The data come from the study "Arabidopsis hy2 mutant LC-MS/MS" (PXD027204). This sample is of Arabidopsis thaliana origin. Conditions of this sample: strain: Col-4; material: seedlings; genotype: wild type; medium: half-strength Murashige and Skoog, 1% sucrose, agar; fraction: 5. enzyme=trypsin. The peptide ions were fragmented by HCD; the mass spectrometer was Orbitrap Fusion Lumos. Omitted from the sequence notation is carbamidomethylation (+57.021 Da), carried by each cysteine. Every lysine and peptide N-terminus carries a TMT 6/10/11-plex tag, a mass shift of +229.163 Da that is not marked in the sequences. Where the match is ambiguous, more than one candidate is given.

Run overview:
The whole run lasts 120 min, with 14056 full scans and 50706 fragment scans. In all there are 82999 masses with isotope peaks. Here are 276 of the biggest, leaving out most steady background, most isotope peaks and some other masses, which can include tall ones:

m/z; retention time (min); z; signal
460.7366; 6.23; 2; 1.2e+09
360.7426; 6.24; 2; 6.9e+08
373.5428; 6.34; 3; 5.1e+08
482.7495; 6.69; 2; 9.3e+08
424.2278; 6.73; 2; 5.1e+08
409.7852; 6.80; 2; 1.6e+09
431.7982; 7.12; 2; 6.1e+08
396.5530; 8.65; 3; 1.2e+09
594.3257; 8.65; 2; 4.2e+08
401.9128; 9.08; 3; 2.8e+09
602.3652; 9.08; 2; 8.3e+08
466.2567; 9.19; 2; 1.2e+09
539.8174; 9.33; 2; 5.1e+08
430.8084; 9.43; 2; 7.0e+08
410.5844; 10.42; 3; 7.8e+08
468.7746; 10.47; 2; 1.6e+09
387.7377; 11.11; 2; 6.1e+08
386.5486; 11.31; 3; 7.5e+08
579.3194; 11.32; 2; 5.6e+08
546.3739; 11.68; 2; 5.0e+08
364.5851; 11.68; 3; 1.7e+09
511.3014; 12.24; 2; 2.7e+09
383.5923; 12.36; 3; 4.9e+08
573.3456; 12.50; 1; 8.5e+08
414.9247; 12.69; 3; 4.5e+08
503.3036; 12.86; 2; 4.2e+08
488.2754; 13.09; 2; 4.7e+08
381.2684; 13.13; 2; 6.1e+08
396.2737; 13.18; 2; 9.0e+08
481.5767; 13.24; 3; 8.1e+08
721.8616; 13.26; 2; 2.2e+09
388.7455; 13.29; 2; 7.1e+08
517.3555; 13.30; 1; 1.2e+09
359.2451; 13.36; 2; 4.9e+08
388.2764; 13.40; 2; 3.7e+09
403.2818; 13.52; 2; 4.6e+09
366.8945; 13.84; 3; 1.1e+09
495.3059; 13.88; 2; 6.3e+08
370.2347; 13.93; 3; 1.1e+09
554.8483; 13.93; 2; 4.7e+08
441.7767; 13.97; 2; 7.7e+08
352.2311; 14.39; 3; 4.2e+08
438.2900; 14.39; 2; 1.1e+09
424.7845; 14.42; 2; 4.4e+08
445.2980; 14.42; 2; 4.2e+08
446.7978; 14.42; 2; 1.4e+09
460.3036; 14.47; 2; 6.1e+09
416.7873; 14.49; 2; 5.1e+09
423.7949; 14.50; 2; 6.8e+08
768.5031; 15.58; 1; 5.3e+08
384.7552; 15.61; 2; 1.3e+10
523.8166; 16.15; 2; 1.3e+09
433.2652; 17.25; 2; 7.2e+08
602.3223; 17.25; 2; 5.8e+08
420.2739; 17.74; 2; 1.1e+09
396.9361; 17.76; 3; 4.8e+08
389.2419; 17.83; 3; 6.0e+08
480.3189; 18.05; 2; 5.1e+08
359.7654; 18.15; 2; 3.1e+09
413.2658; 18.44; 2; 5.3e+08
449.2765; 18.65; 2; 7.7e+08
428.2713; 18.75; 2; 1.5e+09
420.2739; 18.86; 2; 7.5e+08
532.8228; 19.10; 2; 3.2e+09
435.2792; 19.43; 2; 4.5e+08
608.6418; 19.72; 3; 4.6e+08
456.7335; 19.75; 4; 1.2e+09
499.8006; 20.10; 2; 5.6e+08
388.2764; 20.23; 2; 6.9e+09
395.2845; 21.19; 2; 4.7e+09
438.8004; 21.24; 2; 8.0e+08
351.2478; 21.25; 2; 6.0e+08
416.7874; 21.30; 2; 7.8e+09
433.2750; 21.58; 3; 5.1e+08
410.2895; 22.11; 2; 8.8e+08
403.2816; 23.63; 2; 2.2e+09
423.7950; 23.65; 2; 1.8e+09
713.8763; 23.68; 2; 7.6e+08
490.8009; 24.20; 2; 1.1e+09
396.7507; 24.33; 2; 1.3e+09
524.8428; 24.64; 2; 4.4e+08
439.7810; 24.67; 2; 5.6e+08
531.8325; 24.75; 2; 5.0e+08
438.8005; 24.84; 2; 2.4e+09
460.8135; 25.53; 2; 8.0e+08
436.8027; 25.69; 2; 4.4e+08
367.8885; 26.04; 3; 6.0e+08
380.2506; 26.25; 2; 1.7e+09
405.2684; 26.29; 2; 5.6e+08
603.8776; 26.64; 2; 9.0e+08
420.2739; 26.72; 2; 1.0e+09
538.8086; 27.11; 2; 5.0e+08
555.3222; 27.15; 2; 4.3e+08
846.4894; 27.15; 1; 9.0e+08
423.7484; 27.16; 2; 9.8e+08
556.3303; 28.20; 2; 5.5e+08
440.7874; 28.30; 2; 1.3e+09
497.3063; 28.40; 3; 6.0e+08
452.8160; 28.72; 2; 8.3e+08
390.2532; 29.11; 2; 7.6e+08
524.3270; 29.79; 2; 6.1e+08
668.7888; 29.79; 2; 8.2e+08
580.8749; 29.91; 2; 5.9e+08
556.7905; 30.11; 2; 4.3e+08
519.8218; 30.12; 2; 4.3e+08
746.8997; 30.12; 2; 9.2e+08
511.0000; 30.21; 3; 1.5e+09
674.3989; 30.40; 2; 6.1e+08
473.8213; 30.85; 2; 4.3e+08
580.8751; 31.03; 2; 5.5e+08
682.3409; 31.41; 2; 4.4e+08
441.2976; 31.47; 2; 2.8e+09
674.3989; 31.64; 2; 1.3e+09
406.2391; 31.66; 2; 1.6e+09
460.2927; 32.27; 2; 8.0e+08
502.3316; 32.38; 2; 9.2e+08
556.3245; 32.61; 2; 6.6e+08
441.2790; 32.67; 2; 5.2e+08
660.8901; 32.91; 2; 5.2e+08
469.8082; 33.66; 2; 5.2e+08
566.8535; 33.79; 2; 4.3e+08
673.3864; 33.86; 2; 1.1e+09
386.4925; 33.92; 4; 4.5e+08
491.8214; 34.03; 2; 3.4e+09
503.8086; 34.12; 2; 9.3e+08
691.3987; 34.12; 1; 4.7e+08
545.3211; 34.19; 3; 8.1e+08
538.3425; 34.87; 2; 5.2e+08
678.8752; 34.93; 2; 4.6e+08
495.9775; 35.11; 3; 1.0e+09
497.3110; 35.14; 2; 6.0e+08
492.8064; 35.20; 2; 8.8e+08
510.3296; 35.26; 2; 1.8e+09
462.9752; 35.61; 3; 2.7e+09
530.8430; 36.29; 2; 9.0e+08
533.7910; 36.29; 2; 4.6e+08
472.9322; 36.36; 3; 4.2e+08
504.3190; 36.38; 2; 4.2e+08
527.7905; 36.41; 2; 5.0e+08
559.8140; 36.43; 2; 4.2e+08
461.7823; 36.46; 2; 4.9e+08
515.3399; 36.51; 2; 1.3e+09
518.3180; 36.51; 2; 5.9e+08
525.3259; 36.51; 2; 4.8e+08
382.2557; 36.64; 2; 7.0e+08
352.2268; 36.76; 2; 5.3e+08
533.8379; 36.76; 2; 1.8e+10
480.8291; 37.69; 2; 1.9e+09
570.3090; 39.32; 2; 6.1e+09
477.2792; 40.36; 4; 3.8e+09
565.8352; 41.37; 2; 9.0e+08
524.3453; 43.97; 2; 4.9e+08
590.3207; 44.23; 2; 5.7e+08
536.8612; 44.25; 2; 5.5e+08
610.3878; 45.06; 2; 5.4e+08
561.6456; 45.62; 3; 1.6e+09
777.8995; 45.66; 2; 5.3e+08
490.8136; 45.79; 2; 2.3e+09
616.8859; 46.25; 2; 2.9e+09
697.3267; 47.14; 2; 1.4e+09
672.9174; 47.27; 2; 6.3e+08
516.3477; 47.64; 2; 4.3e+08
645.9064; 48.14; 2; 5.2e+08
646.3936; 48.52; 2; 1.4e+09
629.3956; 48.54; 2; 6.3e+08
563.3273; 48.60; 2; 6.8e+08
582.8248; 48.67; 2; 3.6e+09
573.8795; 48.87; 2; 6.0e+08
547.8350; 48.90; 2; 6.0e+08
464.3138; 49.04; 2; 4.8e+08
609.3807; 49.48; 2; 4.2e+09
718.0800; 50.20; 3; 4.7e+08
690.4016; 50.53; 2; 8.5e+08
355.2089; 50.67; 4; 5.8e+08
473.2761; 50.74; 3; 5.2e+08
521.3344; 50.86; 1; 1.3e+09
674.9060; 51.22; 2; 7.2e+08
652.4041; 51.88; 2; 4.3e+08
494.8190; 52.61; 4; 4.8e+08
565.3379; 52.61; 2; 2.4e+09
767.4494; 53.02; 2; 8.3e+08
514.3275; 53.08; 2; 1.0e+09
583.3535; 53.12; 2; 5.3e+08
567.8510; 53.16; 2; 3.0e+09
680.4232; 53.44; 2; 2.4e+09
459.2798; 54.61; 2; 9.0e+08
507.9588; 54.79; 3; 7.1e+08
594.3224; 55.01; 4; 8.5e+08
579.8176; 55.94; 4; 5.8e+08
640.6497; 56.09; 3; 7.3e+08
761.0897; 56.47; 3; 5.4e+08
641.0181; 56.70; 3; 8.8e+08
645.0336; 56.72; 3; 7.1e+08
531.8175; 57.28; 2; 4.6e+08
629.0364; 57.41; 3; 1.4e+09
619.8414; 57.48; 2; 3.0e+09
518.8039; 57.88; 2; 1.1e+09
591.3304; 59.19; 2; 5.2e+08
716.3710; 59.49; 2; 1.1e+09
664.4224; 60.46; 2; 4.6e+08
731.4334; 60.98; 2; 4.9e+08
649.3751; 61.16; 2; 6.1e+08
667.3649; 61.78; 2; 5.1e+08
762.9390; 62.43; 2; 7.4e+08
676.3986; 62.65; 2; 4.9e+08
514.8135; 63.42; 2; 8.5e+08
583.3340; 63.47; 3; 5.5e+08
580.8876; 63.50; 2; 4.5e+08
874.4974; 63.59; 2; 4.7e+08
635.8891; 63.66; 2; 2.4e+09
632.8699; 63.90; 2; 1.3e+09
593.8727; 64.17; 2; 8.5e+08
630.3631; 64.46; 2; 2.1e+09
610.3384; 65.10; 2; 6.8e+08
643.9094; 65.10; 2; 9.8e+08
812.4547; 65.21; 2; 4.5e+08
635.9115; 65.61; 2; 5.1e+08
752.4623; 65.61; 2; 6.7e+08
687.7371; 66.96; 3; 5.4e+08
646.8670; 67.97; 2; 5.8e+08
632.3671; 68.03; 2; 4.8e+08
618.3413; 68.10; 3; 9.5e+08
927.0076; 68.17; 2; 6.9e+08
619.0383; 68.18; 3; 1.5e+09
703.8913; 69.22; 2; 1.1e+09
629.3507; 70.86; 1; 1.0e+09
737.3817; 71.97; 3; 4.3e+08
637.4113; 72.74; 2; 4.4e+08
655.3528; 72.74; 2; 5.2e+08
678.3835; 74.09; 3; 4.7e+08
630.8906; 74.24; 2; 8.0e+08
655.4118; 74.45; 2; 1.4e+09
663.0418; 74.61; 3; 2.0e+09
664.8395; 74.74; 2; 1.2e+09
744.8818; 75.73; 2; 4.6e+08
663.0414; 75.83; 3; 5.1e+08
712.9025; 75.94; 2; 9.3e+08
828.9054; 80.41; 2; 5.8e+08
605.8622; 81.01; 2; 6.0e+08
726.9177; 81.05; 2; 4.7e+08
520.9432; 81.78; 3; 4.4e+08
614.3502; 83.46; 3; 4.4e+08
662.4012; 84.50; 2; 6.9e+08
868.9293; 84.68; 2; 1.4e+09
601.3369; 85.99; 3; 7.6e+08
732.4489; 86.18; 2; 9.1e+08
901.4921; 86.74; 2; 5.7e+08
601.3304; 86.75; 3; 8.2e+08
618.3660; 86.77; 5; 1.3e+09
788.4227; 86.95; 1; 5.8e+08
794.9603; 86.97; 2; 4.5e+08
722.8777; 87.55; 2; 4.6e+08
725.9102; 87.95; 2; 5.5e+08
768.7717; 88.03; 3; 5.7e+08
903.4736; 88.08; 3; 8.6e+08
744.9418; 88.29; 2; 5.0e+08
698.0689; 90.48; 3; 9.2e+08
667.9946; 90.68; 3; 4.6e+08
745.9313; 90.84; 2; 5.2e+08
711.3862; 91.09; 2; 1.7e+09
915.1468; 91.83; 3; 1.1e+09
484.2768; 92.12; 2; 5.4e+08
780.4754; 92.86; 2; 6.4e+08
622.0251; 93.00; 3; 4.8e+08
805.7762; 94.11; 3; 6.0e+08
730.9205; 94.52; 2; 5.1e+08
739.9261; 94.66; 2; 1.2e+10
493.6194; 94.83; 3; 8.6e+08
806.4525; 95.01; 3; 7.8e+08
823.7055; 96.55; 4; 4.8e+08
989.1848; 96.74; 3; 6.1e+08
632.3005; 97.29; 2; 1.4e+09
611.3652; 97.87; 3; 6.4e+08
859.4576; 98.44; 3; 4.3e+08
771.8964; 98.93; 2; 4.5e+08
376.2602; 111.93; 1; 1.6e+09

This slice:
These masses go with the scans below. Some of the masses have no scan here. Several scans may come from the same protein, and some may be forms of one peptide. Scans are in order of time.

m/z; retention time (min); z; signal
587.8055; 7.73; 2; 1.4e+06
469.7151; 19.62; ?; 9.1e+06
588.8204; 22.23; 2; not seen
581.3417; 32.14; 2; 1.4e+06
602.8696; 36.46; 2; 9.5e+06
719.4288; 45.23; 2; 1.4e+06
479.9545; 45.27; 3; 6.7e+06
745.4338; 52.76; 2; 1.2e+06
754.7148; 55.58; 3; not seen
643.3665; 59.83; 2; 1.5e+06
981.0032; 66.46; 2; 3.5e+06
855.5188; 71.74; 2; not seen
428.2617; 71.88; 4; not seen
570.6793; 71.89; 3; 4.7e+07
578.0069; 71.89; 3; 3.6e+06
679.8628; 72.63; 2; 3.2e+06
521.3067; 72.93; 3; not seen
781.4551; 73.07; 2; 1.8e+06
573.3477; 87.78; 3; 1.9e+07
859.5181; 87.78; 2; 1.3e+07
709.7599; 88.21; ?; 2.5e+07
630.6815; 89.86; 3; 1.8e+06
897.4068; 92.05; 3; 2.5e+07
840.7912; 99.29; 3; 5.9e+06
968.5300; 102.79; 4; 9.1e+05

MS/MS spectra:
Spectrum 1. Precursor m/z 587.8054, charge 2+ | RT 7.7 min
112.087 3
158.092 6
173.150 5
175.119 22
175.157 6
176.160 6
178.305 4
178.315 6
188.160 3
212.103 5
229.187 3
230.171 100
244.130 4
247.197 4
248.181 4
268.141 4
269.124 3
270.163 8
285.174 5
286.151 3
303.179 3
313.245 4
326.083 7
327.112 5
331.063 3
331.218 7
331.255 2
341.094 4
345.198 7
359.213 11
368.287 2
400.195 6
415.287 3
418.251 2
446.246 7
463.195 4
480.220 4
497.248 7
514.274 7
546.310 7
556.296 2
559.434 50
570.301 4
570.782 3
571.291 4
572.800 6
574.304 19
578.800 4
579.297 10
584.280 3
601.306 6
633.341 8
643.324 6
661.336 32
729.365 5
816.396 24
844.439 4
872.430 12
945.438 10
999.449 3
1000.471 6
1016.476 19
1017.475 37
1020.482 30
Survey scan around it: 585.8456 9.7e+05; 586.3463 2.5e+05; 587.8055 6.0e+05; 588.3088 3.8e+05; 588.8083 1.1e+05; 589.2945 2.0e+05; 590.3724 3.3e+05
Explained peaks: 175.119: y1 +R | 303.179: y2 +Q | 514.274: y4 +PN | 601.306: y5 +S | 729.365: y6 +Q | 816.396: y7 +S | 359.213: b1 +E | 446.246: b2 +S | 574.304: b3 +Q | 661.336: b4 +S | 872.430: b6 +PN | 158.092: y1-17 | 286.151: y2-17 | 400.195: y3-17 | 497.248: y4-17 | 584.280: y5-17 | 556.296: b3-18 | 643.324: b4-18 | 331.218: a1 | 418.251: a2 | 546.310: a3 | 633.341: a4 | 844.439: a6 | 578.800: prec-18^2 | 579.297: prec-17^2 | 112.087: imm R-17 | 230.171: intact tag
First choice: ESQSPNQR
Assignment confidence: very strong, 99%
Protein: Plant UBX domain-containing protein 9 (PUX9, Q4V3D3)

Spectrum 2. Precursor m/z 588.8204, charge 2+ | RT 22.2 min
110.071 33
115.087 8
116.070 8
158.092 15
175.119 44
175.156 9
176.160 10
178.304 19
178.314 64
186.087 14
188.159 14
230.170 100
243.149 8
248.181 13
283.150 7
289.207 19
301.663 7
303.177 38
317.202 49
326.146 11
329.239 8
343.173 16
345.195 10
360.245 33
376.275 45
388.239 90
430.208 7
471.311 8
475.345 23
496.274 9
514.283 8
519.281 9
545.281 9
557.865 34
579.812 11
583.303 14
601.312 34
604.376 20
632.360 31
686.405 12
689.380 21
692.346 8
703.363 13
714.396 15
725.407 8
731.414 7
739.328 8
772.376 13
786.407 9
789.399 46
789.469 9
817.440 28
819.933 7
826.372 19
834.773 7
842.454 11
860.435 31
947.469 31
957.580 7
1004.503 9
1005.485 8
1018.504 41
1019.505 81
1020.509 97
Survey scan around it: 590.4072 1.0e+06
Explained peaks: 175.119: y1 +R | 545.281: y5 | 692.346: y6 +F | 789.399: y7 +P | 860.435: y8 +A | 317.202: b1 +S | 388.239: b2 +A | 632.360: b4 +PF | 689.380: b5 +G | 817.440: b6 +Q | 158.092: y1-17 | 343.173: y3-17 | 772.376: y7-17 | 289.207: a1 | 360.245: a2 | 579.812: prec-18^2 | 430.208: int(PFGQ) | 230.170: intact tag
First choice: SAPFGQQGR
Assignment confidence: very strong, 98%
Protein: Trihelix transcription factor ASIL2 (ASIL2, Q9LJG8)

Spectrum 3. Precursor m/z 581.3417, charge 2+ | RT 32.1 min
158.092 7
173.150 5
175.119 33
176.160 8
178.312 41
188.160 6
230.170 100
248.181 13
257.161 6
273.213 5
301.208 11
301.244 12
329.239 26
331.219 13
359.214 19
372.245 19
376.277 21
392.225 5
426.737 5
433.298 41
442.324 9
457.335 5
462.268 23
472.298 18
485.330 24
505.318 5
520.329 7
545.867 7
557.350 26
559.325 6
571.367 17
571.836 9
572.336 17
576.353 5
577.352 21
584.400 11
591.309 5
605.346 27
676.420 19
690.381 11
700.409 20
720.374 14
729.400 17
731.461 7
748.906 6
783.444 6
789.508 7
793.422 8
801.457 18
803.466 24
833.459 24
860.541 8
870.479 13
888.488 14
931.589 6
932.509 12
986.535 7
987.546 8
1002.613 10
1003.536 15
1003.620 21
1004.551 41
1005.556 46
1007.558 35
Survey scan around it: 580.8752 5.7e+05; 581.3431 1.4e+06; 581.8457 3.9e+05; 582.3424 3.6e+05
Explained peaks: 175.119: y1 +R | 462.268: y4 +TSV | 591.309: y5 +E | 690.381: y6 +V | 803.466: y7 +I | 359.214: b1 +E | 472.298: b2 +I | 571.367: b3 +V | 700.409: b4 +E | 801.457: b5 +T | 888.488: b6 +S | 158.092: y1-17 | 257.161: y2-17 | 783.444: b5-18 | 870.479: b6-18 | 331.219: a1 | 572.336: prec-18^2 | 230.170: intact tag
First choice: EIVETSVR
Assignment confidence: strong, 90%
Protein: 2-oxoisovalerate dehydrogenase subunit beta 2, mitochondrial (DIN4, Q9LDY2)
Probable co-eluting peptide: VVEGDGK [z=2] - 376.277: y1 | 433.298: y2 | 557.350: b3 | 605.346: y4 | 729.400: b5 | 833.459: y6

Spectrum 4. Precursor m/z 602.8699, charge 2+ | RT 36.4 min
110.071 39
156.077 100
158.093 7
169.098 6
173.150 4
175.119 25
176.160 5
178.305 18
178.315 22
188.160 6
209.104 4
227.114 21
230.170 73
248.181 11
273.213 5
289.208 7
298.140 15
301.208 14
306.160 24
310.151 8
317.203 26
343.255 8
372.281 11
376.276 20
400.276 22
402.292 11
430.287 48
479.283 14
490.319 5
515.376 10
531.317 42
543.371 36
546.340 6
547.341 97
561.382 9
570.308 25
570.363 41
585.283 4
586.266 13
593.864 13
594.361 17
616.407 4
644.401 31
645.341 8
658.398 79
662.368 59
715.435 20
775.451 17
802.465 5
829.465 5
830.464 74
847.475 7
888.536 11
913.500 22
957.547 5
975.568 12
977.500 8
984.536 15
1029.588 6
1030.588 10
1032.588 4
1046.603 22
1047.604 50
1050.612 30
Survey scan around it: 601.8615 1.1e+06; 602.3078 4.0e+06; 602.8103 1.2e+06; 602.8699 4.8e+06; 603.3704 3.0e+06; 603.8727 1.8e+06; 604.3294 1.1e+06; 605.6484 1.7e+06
Explained peaks: 376.276: y1 +K | 547.341: y3 +NG | 662.368: y4 +D | 775.451: y5 +L | 888.536: y6 +L | 317.203: b1 +S | 430.287: b2 +L | 543.371: b3 +L | 658.398: b4 +D | 829.465: b6 +NG | 645.341: y4-17 | 289.208: a1 | 402.292: a2 | 515.376: a3 | 593.864: prec-18^2 | 594.361: prec-17^2 | 230.170: intact tag
First choice: SLLDNGK
Assignment confidence: weak, 50%
Competing matches: anything else, weak, 50%
Protein: AT-rich interactive domain-containing protein 2 (ARID2, Q9LDD4), if the peptide is right

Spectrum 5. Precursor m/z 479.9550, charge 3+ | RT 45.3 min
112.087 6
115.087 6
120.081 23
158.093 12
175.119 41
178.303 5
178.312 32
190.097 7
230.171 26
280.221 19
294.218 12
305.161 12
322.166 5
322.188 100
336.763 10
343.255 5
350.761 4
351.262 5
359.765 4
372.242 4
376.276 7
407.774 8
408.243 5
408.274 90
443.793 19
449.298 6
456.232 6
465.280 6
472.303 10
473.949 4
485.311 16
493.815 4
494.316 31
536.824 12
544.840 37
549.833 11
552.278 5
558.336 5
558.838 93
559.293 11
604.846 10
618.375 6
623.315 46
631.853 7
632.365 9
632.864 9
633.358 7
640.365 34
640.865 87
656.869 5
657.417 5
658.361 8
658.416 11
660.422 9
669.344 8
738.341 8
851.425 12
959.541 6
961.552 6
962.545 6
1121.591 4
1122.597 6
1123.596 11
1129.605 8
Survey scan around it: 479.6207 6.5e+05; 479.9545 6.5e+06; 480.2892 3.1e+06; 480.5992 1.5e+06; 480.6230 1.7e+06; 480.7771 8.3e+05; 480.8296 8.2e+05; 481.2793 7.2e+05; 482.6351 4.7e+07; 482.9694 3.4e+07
Explained peaks: 175.119: y1 +R | 322.188: y2 +F | 552.278: y4 +TE | 623.315: y5 +A | 738.341: y6 +D | 851.425: y7 +L | 294.218: b1^2 +K | 350.761: b2^2 +L | 408.274: b3^2 +D | 443.793: b4^2 +A | 494.316: b5^2 +T | 558.838: b6^2 +E | 158.093: y1-17 | 305.161: y2-17 | 485.311: b5-18^2 | 549.833: b6-18^2 | 473.949: prec-18^3 | 112.087: imm R-17 | 120.081: imm F | 230.171: intact tag
First choice: KLDATEFR
Assignment confidence: very strong, 99%
Protein: Serine/arginine-rich splicing factor SR30 (SR30, Q9XFR5)

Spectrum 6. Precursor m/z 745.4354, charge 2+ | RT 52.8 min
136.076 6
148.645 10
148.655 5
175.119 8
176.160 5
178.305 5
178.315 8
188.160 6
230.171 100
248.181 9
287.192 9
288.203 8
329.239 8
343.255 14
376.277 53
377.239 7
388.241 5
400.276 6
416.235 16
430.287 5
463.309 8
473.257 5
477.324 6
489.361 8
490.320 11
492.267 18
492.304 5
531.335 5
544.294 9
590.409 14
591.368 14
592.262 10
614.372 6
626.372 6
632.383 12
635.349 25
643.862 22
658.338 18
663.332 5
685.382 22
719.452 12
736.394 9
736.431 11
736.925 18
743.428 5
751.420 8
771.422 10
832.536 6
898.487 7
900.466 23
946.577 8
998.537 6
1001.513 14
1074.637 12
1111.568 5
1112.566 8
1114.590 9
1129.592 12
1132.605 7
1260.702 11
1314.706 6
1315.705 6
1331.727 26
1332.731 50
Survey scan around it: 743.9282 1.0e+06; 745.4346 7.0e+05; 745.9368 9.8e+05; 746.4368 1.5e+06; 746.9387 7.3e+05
Explained peaks: 376.277: y1 +K | 489.361: y2 +L | 590.409: y3 +T | 719.452: y4 +E | 832.536: y5 +L | 946.577: y6 +N | 1074.637: y8 +GA | 287.192: b1 +G | 416.235: b2 +E | 473.257: b3 +G | 544.294: b4 +A | 658.338: b5 +N | 771.422: b6 +L | 900.466: b7 +E | 1001.513: b8 +T | 1114.590: b9 +L | 388.241: a2 | 743.428: a6 | 736.431: prec-18^2 | 736.925: prec-17^2 | 230.171: intact tag
First choice: GEGANLETLK
Assignment confidence: very strong, 99%
Protein: Uncharacterized protein F13M14.19 (F13M14.19, Q9CAF0)

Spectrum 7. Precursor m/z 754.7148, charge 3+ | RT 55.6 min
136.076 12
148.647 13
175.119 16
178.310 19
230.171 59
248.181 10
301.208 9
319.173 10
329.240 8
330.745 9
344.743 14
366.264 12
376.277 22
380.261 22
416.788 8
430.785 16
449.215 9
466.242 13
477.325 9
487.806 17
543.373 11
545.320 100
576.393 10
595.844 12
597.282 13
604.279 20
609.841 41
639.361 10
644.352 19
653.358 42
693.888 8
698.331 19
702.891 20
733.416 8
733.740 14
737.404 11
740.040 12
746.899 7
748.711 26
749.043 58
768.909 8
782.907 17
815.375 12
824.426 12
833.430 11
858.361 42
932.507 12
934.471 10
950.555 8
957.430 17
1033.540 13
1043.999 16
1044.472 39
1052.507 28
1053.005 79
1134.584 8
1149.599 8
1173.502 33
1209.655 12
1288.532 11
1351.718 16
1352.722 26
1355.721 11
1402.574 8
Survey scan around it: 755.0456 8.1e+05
Explained peaks: 175.119: y1 +R | 319.173: y3 +GS | 466.242: y4 +F | 597.282: y5 +M | 698.331: y6 +T | 858.361: y7 +C | 957.430: y8 +V | 1044.472: y9 +S | 1173.502: y10 +E | 1288.532: y11 +D | 1402.574: y12 +N | 344.743: b2^2 +KT | 380.261: b3^2 +A | 430.785: b4^2 +T | 487.806: b5^2 +N | 545.320: b6^2 +D | 609.841: b7^2 +E | 653.358: b8^2 +S | 702.891: b9^2 +V | 782.907: b10^2 +C | 833.430: b11^2 +T | 449.215: y4-17 | 644.352: b8-18^2 | 693.888: b9-18^2 | 824.426: b11-18^2 | 748.711: prec-18^3 | 749.043: prec-17^3 | 230.171: intact tag
First choice: KTATNDESVCTMFGSR
Assignment confidence: very strong, 99%
Protein: Glutamate decarboxylase 2 (GAD2, Q42472)

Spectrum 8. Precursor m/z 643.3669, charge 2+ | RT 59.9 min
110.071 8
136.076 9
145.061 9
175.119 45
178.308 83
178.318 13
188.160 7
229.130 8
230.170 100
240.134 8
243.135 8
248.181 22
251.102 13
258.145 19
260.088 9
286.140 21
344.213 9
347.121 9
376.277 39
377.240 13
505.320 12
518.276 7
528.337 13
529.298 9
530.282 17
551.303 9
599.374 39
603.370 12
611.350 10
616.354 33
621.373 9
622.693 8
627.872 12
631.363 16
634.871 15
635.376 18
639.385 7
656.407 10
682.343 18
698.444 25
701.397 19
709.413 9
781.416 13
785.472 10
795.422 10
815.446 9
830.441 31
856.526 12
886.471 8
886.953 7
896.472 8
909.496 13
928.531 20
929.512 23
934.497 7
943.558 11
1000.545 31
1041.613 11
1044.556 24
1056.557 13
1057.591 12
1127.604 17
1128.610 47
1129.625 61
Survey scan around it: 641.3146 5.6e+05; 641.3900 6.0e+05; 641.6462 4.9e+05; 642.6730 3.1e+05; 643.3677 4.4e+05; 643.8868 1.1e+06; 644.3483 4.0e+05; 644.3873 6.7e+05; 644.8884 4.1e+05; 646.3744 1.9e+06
Explained peaks: 376.277: y1 +K | 505.320: y2 +E | 909.496: y6 | 377.240: b1 +F | 551.303: b3 +SS | 682.343: b4 +M | 781.416: b5 +V | 230.170: intact tag
First choice: FSSMVEK
Assignment confidence: moderate, 70%
Competing matches: anything else, very weak, 30%
Protein: SYTF (AXX17_At3g19520, A0A384KVL8), if the peptide is right
Probable co-eluting peptide: NSSLPSLIAR [z=2] - 175.119: y1 | 518.276: b3 | 631.363: b4 | 656.407: y6 | 815.446: b6 | 856.526: y8 | 928.531: b7 | 943.558: y9 | 1041.613: b8

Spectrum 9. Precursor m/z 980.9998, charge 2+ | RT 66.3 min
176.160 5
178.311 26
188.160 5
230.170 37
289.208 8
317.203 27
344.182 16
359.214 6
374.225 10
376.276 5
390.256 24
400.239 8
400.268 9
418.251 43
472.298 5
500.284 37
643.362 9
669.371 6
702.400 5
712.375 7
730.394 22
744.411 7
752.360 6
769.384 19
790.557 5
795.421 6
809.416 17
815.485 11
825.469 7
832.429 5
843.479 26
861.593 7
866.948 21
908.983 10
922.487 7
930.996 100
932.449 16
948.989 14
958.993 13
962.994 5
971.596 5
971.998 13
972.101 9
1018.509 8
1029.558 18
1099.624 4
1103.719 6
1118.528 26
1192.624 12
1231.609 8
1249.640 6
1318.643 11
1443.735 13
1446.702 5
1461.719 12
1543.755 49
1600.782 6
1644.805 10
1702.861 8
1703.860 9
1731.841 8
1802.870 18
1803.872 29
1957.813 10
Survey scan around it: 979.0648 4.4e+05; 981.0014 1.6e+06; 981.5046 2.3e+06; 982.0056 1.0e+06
Explained peaks: none
First choice: no peptide assigned

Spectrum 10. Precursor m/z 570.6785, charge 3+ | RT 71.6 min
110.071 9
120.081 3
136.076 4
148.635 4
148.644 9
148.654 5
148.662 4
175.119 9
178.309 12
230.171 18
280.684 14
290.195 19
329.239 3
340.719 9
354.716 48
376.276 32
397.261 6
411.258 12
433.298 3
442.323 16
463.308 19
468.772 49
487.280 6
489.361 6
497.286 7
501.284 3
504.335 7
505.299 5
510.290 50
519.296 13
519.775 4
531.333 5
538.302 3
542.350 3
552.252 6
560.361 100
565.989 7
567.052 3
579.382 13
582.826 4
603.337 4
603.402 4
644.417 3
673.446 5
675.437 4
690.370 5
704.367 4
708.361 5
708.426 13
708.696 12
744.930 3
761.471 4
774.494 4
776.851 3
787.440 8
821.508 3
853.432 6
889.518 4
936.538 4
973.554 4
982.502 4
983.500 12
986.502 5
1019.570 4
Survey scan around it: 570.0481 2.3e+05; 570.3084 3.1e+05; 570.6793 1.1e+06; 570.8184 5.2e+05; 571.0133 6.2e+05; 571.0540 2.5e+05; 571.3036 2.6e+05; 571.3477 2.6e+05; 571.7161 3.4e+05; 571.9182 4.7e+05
Explained peaks: 376.276: y1 +K | 463.308: y2 +S | 560.361: y3 +P | 280.684: y3^2 | 673.446: y4 +L | 774.494: y5 +T | 889.518: y6 +D | 329.239: b1 +V | 442.323: b2 +L | 579.382: b3 +H | 290.195: b3^2 | 708.426: b4 +E | 354.716: b4^2 | 821.508: b5 +L | 411.258: b5^2 | 936.538: b6 +D | 468.772: b6^2 | 519.296: b7^2 +T | 542.350: y3-18 | 1019.570: b7-18 | 510.290: b7-18^2 | 110.071: imm H | 230.171: intact tag
First choice: VLHELDTLPSK
Assignment confidence: very strong, 99%
Protein: Glutamate decarboxylase 2 (GAD2, Q42472)

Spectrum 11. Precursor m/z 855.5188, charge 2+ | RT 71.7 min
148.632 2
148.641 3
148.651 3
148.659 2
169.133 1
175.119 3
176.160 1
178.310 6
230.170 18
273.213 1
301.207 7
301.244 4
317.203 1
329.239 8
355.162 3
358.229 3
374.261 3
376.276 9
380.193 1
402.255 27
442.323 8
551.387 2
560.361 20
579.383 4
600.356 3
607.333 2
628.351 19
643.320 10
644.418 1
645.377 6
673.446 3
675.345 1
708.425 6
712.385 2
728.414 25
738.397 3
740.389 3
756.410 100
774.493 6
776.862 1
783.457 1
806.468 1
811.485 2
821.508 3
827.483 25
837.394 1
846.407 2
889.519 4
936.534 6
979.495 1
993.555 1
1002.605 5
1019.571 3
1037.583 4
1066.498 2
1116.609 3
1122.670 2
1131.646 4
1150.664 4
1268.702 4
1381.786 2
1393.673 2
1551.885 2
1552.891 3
Same neutral mass as scan 10, at another charge and at about the same time. The peaks in common include that scan's b4, b5, b6, y1, y3, y4, y5 and y6.
Explained peaks: 376.276: y1 +K | 560.361: y3 +PS | 673.446: y4 +L | 774.493: y5 +T | 889.519: y6 +D | 1002.605: y7 +L | 1131.646: y8 +E | 1268.702: y9 +H | 1381.786: y10 +L | 329.239: b1 +V | 442.323: b2 +L | 579.383: b3 +H | 708.425: b4 +E | 821.508: b5 +L | 936.534: b6 +D | 1037.583: b7 +T | 1150.664: b8 +L | 402.255: b5-18^2 | 1019.571: b7-18 | 301.244: a1 | 551.387: a3 | 1122.670: a8 | 380.193: int(LHE) | 230.170: intact tag
First choice: VLHELDTLPSK
Assignment confidence: very strong, 99%
Protein: Glutamate decarboxylase 2 (GAD2, Q42472)

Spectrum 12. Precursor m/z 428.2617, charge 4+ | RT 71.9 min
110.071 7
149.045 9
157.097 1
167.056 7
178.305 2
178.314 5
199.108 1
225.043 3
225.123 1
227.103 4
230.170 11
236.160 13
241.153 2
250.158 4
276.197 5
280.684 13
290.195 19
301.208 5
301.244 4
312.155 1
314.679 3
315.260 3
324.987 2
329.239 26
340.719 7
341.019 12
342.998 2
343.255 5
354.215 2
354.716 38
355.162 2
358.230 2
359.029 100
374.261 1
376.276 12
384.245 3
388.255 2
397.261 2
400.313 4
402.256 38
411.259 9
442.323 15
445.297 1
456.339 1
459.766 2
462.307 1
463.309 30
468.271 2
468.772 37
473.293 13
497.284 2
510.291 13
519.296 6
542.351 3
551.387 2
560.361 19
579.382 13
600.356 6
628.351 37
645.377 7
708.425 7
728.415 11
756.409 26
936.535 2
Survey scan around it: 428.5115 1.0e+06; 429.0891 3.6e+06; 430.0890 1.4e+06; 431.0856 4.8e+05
Same neutral mass as scan 10, at another charge and at about the same time. Recurring here: scan 10's b5^2, b6, b6^2, b7^2, y1, y2, y3 and y3^2.
Explained peaks: 376.276: y1 +K | 463.309: y2 +S | 560.361: y3 +P | 280.684: y3^2 | 329.239: b1 +V | 442.323: b2 +L | 579.382: b3 +H | 290.195: b3^2 | 708.425: b4 +E | 354.716: b4^2 | 411.259: b5^2 +L | 936.535: b6 +D | 468.772: b6^2 | 519.296: b7^2 +T | 445.297: y2-18 | 542.351: y3-18 | 402.256: b5-18^2 | 459.766: b6-18^2 | 510.291: b7-18^2 | 301.244: a1 | 551.387: a3 | 110.071: imm H | 230.170: intact tag
First choice: VLHELDTLPSK
Assignment confidence: very strong, 99%
Protein: Glutamate decarboxylase 2 (GAD2, Q42472)

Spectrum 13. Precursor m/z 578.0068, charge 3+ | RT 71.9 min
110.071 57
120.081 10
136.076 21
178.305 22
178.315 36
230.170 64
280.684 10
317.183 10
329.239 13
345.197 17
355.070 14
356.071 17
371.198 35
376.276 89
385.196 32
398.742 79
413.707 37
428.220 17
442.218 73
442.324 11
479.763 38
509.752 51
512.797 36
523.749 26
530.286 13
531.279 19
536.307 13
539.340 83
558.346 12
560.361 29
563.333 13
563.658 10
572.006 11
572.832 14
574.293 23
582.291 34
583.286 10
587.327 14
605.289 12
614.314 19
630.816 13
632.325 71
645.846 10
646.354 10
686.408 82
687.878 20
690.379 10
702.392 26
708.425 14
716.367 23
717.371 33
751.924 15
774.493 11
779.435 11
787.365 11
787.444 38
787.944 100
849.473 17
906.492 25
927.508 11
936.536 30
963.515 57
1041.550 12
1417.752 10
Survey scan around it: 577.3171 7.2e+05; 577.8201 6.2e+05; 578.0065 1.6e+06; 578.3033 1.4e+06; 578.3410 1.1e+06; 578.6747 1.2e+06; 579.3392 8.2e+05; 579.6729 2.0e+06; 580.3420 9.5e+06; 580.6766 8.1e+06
Compared with scan 11, this peptide measures about 21.98 Da heavier. Shared peaks include scan 11's b1, b2, b4, y1, y3 and y5.
Explained peaks: 376.276: y1 +K | 560.361: y3 +PS | 280.684: y3^2 | 774.493: y5 +TL | 512.797: y7^2 +LD[Cation:Na] | 645.846: y9^2 +HE | 702.392: y10^2 +L | 329.239: b1 +V | 442.324: b2 +L | 708.425: b4 +HE | 479.763: b6^2 +LD[Cation:Na] | 530.286: b7^2 +T | 1041.550: b7-18 | 572.006: prec-18^3 | 110.071: imm H | 230.170: intact tag | 646.354: y9^2+i
First choice: VLHELDTLPSK + a sodium ion in place of a proton (+21.982 Da) (site open)
Assignment confidence: strong, 90%
Protein: Glutamate decarboxylase 2 (GAD2, Q42472)

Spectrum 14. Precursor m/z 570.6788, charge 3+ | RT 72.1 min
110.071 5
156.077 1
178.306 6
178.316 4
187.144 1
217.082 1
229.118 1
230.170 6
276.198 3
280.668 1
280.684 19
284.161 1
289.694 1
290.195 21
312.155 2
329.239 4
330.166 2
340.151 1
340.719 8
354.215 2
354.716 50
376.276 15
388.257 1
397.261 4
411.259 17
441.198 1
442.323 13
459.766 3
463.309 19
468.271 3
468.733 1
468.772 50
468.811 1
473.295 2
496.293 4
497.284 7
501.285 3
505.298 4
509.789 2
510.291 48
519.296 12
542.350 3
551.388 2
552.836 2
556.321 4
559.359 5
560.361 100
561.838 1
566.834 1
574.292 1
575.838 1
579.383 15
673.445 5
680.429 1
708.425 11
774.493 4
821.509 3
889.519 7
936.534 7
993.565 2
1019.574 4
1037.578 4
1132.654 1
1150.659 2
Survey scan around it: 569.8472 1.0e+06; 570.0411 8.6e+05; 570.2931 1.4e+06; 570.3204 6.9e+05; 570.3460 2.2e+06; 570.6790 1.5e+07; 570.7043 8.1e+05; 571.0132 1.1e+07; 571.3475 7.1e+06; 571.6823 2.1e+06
The same precursor as scan 10. The peaks in common include scan 10's b7^2, y1, y2, y3, y3^2, y4, y5 and y6.
Explained peaks: 376.276: y1 +K | 463.309: y2 +S | 560.361: y3 +P | 280.684: y3^2 | 673.445: y4 +L | 774.493: y5 +T | 889.519: y6 +D | 329.239: b1 +V | 442.323: b2 +L | 579.383: b3 +H | 290.195: b3^2 | 708.425: b4 +E | 354.716: b4^2 | 821.509: b5 +L | 411.259: b5^2 | 936.534: b6 +D | 468.772: b6^2 | 1037.578: b7 +T | 519.296: b7^2 | 1150.659: b8 +L | 575.838: b8^2 | 542.350: y3-18 | 459.766: b6-18^2 | 1019.574: b7-18 | 510.291: b7-18^2 | 1132.654: b8-18 | 566.834: b8-18^2 | 551.388: a3 | 680.429: a4 | 217.082: int(DT) | 229.118: int(LD) | 312.155: int(LDT-18) | 330.166: int(LDT) | 110.071: imm H | 230.170: intact tag
First choice: VLHELDTLPSK
Assignment confidence: very strong, 99%
Protein: Glutamate decarboxylase 2 (GAD2, Q42472)

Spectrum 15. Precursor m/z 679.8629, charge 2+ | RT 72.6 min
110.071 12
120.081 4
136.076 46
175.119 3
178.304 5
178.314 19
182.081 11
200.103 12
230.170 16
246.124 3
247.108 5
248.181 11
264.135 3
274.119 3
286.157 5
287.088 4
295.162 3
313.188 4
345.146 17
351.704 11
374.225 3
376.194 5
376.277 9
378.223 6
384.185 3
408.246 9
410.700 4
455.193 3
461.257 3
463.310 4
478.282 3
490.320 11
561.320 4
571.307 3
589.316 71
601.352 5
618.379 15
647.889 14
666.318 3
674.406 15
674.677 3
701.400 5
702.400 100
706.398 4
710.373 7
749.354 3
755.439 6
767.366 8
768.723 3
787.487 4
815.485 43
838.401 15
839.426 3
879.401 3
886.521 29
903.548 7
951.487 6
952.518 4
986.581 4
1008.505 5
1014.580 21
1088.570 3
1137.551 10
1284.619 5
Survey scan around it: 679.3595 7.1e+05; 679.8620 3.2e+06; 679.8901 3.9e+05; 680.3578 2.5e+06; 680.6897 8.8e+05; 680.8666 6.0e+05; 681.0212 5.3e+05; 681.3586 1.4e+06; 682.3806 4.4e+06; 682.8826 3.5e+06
Explained peaks: 182.081: y1 +Y | 345.146: y2 +Y | 374.225: b2 +GS | 461.257: b3 +S | 589.316: b4 +Q | 702.400: b5 +I | 815.485: b6 +I | 886.521: b7 +A | 1014.580: b8 +Q | 455.193: y3-18 | 571.307: b4-18 | 561.320: a4 | 674.406: a5 | 787.487: a6 | 986.581: a8 | 200.103: int(AQ) | 313.188: int(IAQ) | 136.076: imm Y | 230.170: intact tag
First choice: GSSQIIAQYY
Assignment confidence: very strong, 99%
Protein: Glutamate decarboxylase 2 (GAD2, Q42472) (or a close relative)

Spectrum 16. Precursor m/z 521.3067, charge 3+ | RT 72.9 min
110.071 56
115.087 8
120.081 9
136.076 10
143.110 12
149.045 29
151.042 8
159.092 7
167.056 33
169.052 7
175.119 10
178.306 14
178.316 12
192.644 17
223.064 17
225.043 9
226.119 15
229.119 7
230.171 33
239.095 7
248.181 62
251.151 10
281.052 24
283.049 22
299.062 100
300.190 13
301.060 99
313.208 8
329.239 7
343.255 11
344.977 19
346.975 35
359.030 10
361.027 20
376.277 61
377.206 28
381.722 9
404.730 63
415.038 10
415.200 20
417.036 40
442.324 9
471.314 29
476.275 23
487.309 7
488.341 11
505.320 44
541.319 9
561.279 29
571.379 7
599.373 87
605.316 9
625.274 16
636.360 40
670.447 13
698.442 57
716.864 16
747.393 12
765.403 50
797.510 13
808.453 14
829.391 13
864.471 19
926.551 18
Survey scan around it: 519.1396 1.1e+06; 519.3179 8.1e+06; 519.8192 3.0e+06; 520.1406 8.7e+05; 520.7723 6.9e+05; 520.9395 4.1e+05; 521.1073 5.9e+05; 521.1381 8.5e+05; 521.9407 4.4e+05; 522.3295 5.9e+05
Explained peaks: 376.277: y1 +K | 505.320: y2 +E | 636.360: y3 +M | 765.403: y4 +E | 864.471: y5 +V | 343.255: b1 +L | 471.314: b2 +Q | 599.373: b3 +Q | 698.442: b4 +V | 797.510: b5 +V | 926.551: b6 +E | 487.309: y2-18 | 747.393: y4-18 | 571.379: a3 | 670.447: a4 | 230.171: intact tag
First choice: LQQVVEMEK
Assignment confidence: very strong, 99%
Protein: Trihelix transcription factor ASIL2 (ASIL2, Q9LJG8)

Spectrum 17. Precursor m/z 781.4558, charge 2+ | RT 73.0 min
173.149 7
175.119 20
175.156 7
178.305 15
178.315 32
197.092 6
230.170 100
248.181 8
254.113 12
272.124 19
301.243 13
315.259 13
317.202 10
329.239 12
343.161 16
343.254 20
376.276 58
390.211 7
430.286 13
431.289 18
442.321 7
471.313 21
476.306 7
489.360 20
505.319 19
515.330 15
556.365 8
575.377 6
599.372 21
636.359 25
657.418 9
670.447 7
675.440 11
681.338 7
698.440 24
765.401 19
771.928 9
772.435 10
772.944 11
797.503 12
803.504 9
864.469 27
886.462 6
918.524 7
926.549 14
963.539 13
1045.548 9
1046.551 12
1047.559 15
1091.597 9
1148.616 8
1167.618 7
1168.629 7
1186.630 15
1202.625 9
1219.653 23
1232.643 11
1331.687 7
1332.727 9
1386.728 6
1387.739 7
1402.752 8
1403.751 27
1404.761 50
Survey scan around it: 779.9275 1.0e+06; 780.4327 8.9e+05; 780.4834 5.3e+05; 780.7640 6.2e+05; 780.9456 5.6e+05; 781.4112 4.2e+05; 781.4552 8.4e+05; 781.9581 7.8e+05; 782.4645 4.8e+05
Same neutral mass as scan 16, in a different charge state and at about the same time. Recurring here: that scan's b4, b5, b6, y1, y2, y3, y4 and y5.
Explained peaks: 376.276: y1 +K | 505.319: y2 +E | 636.359: y3 +M | 765.401: y4 +E | 864.469: y5 +V | 963.539: y6 +V | 1091.597: y7 +Q | 1219.653: y8 +Q | 343.254: b1 +L | 471.313: b2 +Q | 599.372: b3 +Q | 698.440: b4 +V | 797.503: b5 +V | 926.549: b6 +E | 1186.630: b8 +ME | 1202.625: y8-17 | 1168.629: b8-18 | 315.259: a1 | 670.447: a4 | 772.944: prec-17^2 | 230.170: intact tag
First choice: LQQVVEMEK
Assignment confidence: very strong, 99%
Protein: Trihelix transcription factor ASIL2 (ASIL2, Q9LJG8)

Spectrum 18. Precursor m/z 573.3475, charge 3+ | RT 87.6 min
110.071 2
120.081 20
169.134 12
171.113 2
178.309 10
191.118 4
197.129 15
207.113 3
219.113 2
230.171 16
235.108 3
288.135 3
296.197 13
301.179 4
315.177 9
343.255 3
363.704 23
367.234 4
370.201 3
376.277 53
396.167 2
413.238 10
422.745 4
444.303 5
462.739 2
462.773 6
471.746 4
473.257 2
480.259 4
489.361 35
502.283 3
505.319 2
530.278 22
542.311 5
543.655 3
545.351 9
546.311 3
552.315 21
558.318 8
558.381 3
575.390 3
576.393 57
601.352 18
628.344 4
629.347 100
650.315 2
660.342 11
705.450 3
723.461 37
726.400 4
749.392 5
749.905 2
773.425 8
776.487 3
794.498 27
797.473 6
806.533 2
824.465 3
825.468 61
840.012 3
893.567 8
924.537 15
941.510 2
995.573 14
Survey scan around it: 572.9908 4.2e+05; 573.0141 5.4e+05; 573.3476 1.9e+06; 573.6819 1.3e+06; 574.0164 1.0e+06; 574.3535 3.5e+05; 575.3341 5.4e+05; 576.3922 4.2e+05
Explained peaks: 376.277: y1 +K | 489.361: y2 +L | 576.393: y3 +S | 723.461: y4 +F | 794.498: y5 +A | 893.567: y6 +V | 545.351: y8^2 +PV | 473.257: b2 +DQ | 530.278: b3 +G | 629.347: b4 +V | 726.400: b5 +P | 825.468: b6 +V | 924.537: b7 +V | 995.573: b8 +A | 558.381: y3-18 | 705.450: y4-18 | 776.487: y5-18 | 502.283: a3 | 601.352: a4 | 797.473: a6 | 169.134: int(VP-28) | 171.113: int(VA) | 191.118: int(AF-28) | 197.129: int(VP) | 207.113: int(FS-28) | 219.113: int(AF) | 235.108: int(FS) | 296.197: int(VPV) | 367.234: int(PVVA) | 120.081: imm F | 230.171: intact tag
First choice: DQGVPVVAFSLK
Assignment confidence: very strong, 99%
Protein: Glutamate decarboxylase 2 (GAD2, Q42472)

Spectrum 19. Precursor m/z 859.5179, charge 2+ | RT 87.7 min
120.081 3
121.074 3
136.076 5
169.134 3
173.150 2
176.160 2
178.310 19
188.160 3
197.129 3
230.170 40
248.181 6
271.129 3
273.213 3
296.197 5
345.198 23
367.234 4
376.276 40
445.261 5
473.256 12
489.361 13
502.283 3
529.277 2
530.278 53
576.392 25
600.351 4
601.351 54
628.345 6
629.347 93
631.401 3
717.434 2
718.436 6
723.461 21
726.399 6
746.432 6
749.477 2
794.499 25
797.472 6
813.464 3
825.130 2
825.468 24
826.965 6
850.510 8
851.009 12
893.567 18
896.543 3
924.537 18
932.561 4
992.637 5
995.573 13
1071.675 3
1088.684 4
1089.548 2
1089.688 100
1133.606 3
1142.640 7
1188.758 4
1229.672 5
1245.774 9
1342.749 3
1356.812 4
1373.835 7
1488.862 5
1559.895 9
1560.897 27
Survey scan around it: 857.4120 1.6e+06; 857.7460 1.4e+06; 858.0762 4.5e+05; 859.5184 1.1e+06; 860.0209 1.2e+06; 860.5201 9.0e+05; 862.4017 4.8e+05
The same neutral mass as scan 18, in a different charge state and at about the same time. Shared peaks include scan 18's b7, b8, y1, y2, y3, y4, y5 and y6.
Explained peaks: 376.276: y1 +K | 489.361: y2 +L | 576.392: y3 +S | 723.461: y4 +F | 794.499: y5 +A | 893.567: y6 +V | 992.637: y7 +V | 1089.688: y8 +P | 1188.758: y9 +V | 1245.774: y10 +G | 1373.835: y11 +Q | 345.198: b1 +D | 473.256: b2 +Q | 530.278: b3 +G | 629.347: b4 +V | 726.399: b5 +P | 825.468: b6 +V | 924.537: b7 +V | 995.573: b8 +A | 1142.640: b9 +F | 1229.672: b10 +S | 1342.749: b11 +L | 1071.675: y8-18 | 1356.812: y11-17 | 445.261: a2 | 502.283: a3 | 601.351: a4 | 797.472: a6 | 896.543: a7 | 850.510: prec-18^2 | 851.009: prec-17^2 | 169.134: int(VP-28) | 197.129: int(VP) | 296.197: int(VPV) | 367.234: int(PVVA) | 120.081: imm F | 230.170: intact tag
First choice: DQGVPVVAFSLK
Assignment confidence: very strong, 99%
Protein: Glutamate decarboxylase 2 (GAD2, Q42472)

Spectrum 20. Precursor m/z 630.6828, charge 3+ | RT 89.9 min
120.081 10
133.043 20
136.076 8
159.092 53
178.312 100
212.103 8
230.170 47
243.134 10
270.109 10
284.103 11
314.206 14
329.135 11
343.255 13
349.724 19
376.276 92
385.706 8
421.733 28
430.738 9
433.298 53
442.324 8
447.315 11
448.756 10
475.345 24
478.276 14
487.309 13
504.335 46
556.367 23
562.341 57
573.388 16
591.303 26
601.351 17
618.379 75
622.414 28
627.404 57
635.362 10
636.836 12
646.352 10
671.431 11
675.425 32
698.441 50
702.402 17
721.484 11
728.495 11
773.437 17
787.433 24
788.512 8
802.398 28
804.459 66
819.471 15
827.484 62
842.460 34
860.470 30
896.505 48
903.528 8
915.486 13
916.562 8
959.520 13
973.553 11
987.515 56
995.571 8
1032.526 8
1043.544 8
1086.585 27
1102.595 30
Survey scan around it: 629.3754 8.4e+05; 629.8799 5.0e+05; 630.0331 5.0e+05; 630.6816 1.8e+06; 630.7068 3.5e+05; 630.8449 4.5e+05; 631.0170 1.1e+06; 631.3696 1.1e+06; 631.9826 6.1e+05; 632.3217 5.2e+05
Explained peaks: 376.276: y1 +K | 504.335: y2 +Q | 618.379: y3 +N | 804.459: y4 +W | 903.528: y5 +V | 343.255: b1 +I | 442.324: b2 +V | 556.367: b3 +N | 627.404: b4 +A | 698.441: b5 +A | 827.484: b6 +E | 987.515: b7 +C | 1086.585: b8 +V | 487.309: y2-17 | 601.351: y3-17 | 787.433: y4-17 | 959.520: a7 | 133.043: imm C(cam) | 159.092: imm W | 230.170: intact tag
First choice: IVNAAECVWNQK
Assignment confidence: very strong, 99%
Protein: SYTF (AXX17_At3g19520, A0A384KVL8)
Probable co-eluting peptide: ETMPNIQQVFVK [z=3] - 475.345: y2 | 591.303: b3 | 622.414: y3 | 721.484: y4 | 802.398: b5 | 915.486: b6 | 1043.544: b7

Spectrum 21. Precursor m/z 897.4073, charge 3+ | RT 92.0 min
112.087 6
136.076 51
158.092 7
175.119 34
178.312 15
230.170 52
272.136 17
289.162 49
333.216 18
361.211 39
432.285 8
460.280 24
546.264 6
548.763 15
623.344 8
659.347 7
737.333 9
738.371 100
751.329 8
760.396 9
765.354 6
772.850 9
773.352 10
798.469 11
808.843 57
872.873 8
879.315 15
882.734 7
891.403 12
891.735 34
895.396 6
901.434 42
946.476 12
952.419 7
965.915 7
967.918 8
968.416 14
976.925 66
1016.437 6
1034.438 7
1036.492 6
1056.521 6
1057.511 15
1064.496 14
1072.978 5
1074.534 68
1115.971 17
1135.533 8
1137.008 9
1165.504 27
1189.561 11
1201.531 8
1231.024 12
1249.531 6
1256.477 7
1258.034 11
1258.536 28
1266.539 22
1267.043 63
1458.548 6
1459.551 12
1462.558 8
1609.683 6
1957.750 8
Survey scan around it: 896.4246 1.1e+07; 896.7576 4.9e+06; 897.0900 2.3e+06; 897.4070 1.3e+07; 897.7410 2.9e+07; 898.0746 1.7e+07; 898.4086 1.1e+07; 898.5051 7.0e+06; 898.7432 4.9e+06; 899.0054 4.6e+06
Explained peaks: none
First choice: unassigned

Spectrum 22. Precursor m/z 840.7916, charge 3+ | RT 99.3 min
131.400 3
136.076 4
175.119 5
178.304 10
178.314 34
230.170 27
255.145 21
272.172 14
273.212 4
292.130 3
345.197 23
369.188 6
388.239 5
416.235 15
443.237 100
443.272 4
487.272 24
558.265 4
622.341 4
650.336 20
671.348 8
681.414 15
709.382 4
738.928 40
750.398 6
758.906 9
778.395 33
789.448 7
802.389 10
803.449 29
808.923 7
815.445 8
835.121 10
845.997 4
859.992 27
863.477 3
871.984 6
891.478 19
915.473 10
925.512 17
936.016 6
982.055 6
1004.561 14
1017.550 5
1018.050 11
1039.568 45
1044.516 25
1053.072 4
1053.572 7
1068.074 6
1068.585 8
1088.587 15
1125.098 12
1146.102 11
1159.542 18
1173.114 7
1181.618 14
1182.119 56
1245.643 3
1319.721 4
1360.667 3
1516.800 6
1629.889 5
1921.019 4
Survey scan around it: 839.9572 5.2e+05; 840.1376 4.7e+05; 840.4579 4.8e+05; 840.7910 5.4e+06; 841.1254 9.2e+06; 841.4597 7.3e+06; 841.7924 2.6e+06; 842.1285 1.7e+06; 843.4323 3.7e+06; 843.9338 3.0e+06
Explained peaks: 175.119: y1 +R | 272.172: y2 +P | 443.237: y4 +GN | 558.265: y5 +D | 671.348: y6 +L | 802.389: y7 +M | 915.473: y8 +L | 1044.516: y9 +E | 1159.542: y10 +D | 1516.800: y11 +K | 758.906: y11^2 | 1629.889: y12 +I | 815.445: y12^2 | 871.984: y13^2 +I | 936.016: y14^2 +Q | 1017.550: y15^2 +Y | 1053.072: y16^2 +A | 1088.587: y17^2 +A | 345.197: b1 +D | 416.235: b2 +A | 487.272: b3 +A | 650.336: b4 +Y | 778.395: b5 +Q | 891.478: b6 +I | 1004.561: b7 +I | 681.414: b8^2 +K | 738.928: b9^2 +D | 803.449: b10^2 +E | 859.992: b11^2 +L | 925.512: b12^2 +M | 982.055: b13^2 +L | 1039.568: b14^2 +D | 1068.074: b15^2 +G | 1125.098: b16^2 +N | 255.145: y2-17 | 369.188: y3-17 | 750.398: y11-17^2 | 863.477: y13-17^2 | 388.239: a2 | 622.341: a4 | 835.121: prec-17^3 | 292.130: int(YQ) | 136.076: imm Y | 230.170: intact tag | 1018.050: y15^2+i | 1053.572: y16^2+i | 1068.585: b15^2+i
First choice: DAAYQIIKDELMLDGNPR
Assignment confidence: very strong, 99%
Protein: Glutamate decarboxylase 2 (GAD2, Q42472)

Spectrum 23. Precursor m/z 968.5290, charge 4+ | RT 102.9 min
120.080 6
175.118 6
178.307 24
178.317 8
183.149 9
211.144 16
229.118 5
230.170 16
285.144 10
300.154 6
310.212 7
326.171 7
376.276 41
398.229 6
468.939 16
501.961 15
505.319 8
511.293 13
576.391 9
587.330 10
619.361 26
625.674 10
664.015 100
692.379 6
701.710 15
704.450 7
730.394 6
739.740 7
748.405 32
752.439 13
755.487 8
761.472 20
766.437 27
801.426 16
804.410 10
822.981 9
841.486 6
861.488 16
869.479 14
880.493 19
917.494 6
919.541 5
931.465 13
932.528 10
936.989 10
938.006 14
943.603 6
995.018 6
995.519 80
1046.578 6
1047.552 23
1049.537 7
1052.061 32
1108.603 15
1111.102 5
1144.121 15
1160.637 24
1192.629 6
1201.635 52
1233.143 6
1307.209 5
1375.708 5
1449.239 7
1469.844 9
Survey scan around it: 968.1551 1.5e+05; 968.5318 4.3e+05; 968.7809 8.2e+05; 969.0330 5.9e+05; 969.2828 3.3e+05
Explained peaks: none
First choice: unassigned

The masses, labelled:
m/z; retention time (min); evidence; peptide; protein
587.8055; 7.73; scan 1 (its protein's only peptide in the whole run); ESQSPNQR; PUX9 (rests on one peptide)
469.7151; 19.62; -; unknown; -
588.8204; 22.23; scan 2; SAPFGQQGR; ASIL2
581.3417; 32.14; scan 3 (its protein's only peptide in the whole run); EIVETSVR; DIN4 (rests on one peptide)
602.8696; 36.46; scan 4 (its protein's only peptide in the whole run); SLLDNGK (only a guess); ARID2, if the peptide is right (rests on one peptide)
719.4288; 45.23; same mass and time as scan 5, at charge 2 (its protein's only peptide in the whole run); KLDATEFR; SR30 (rests on one peptide)
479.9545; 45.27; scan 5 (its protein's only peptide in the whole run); KLDATEFR; SR30 (rests on one peptide)
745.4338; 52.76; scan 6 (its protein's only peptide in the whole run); GEGANLETLK; F13M14.19 (rests on one peptide)
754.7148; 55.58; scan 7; KTATNDESVCTMFGSR; GAD2
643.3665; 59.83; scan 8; FSSMVEK (uncertain); SYTF (A0A384KVL8), if the peptide is right
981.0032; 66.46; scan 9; unknown; -
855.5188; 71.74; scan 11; VLHELDTLPSK; GAD2
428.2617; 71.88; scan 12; VLHELDTLPSK; GAD2
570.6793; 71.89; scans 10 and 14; VLHELDTLPSK; GAD2
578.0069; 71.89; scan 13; VLHELDTLPSK plus a sodium ion in place of a proton (+21.982 Da), site not determined; GAD2
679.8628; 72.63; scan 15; GSSQIIAQYY; GAD2 (or a close relative)
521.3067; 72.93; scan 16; LQQVVEMEK; ASIL2
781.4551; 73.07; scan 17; LQQVVEMEK; ASIL2
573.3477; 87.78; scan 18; DQGVPVVAFSLK; GAD2
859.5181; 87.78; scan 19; DQGVPVVAFSLK; GAD2
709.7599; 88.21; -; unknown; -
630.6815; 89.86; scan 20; IVNAAECVWNQK; SYTF (A0A384KVL8)
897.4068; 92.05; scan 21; unknown; -
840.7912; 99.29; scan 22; DAAYQIIKDELMLDGNPR; GAD2
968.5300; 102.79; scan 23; unknown; -

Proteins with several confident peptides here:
- Scans 2, 16 and 17: 2 peptides of Trihelix transcription factor ASIL2 (ASIL2, Q9LJG8). These scans cover residues 262-270 and 372-380 of its 443 residues.
- Scans 7, 10, 11, 12, 13, 14, 15, 18, 19 and 22: 5 peptides of Glutamate decarboxylase 2 (GAD2, Q42472). These scans cover residues 5-20, 39-56, 320-329, 369-380 and 439-449 of its 494 residues. 1 of the peptides could also come from a close relative.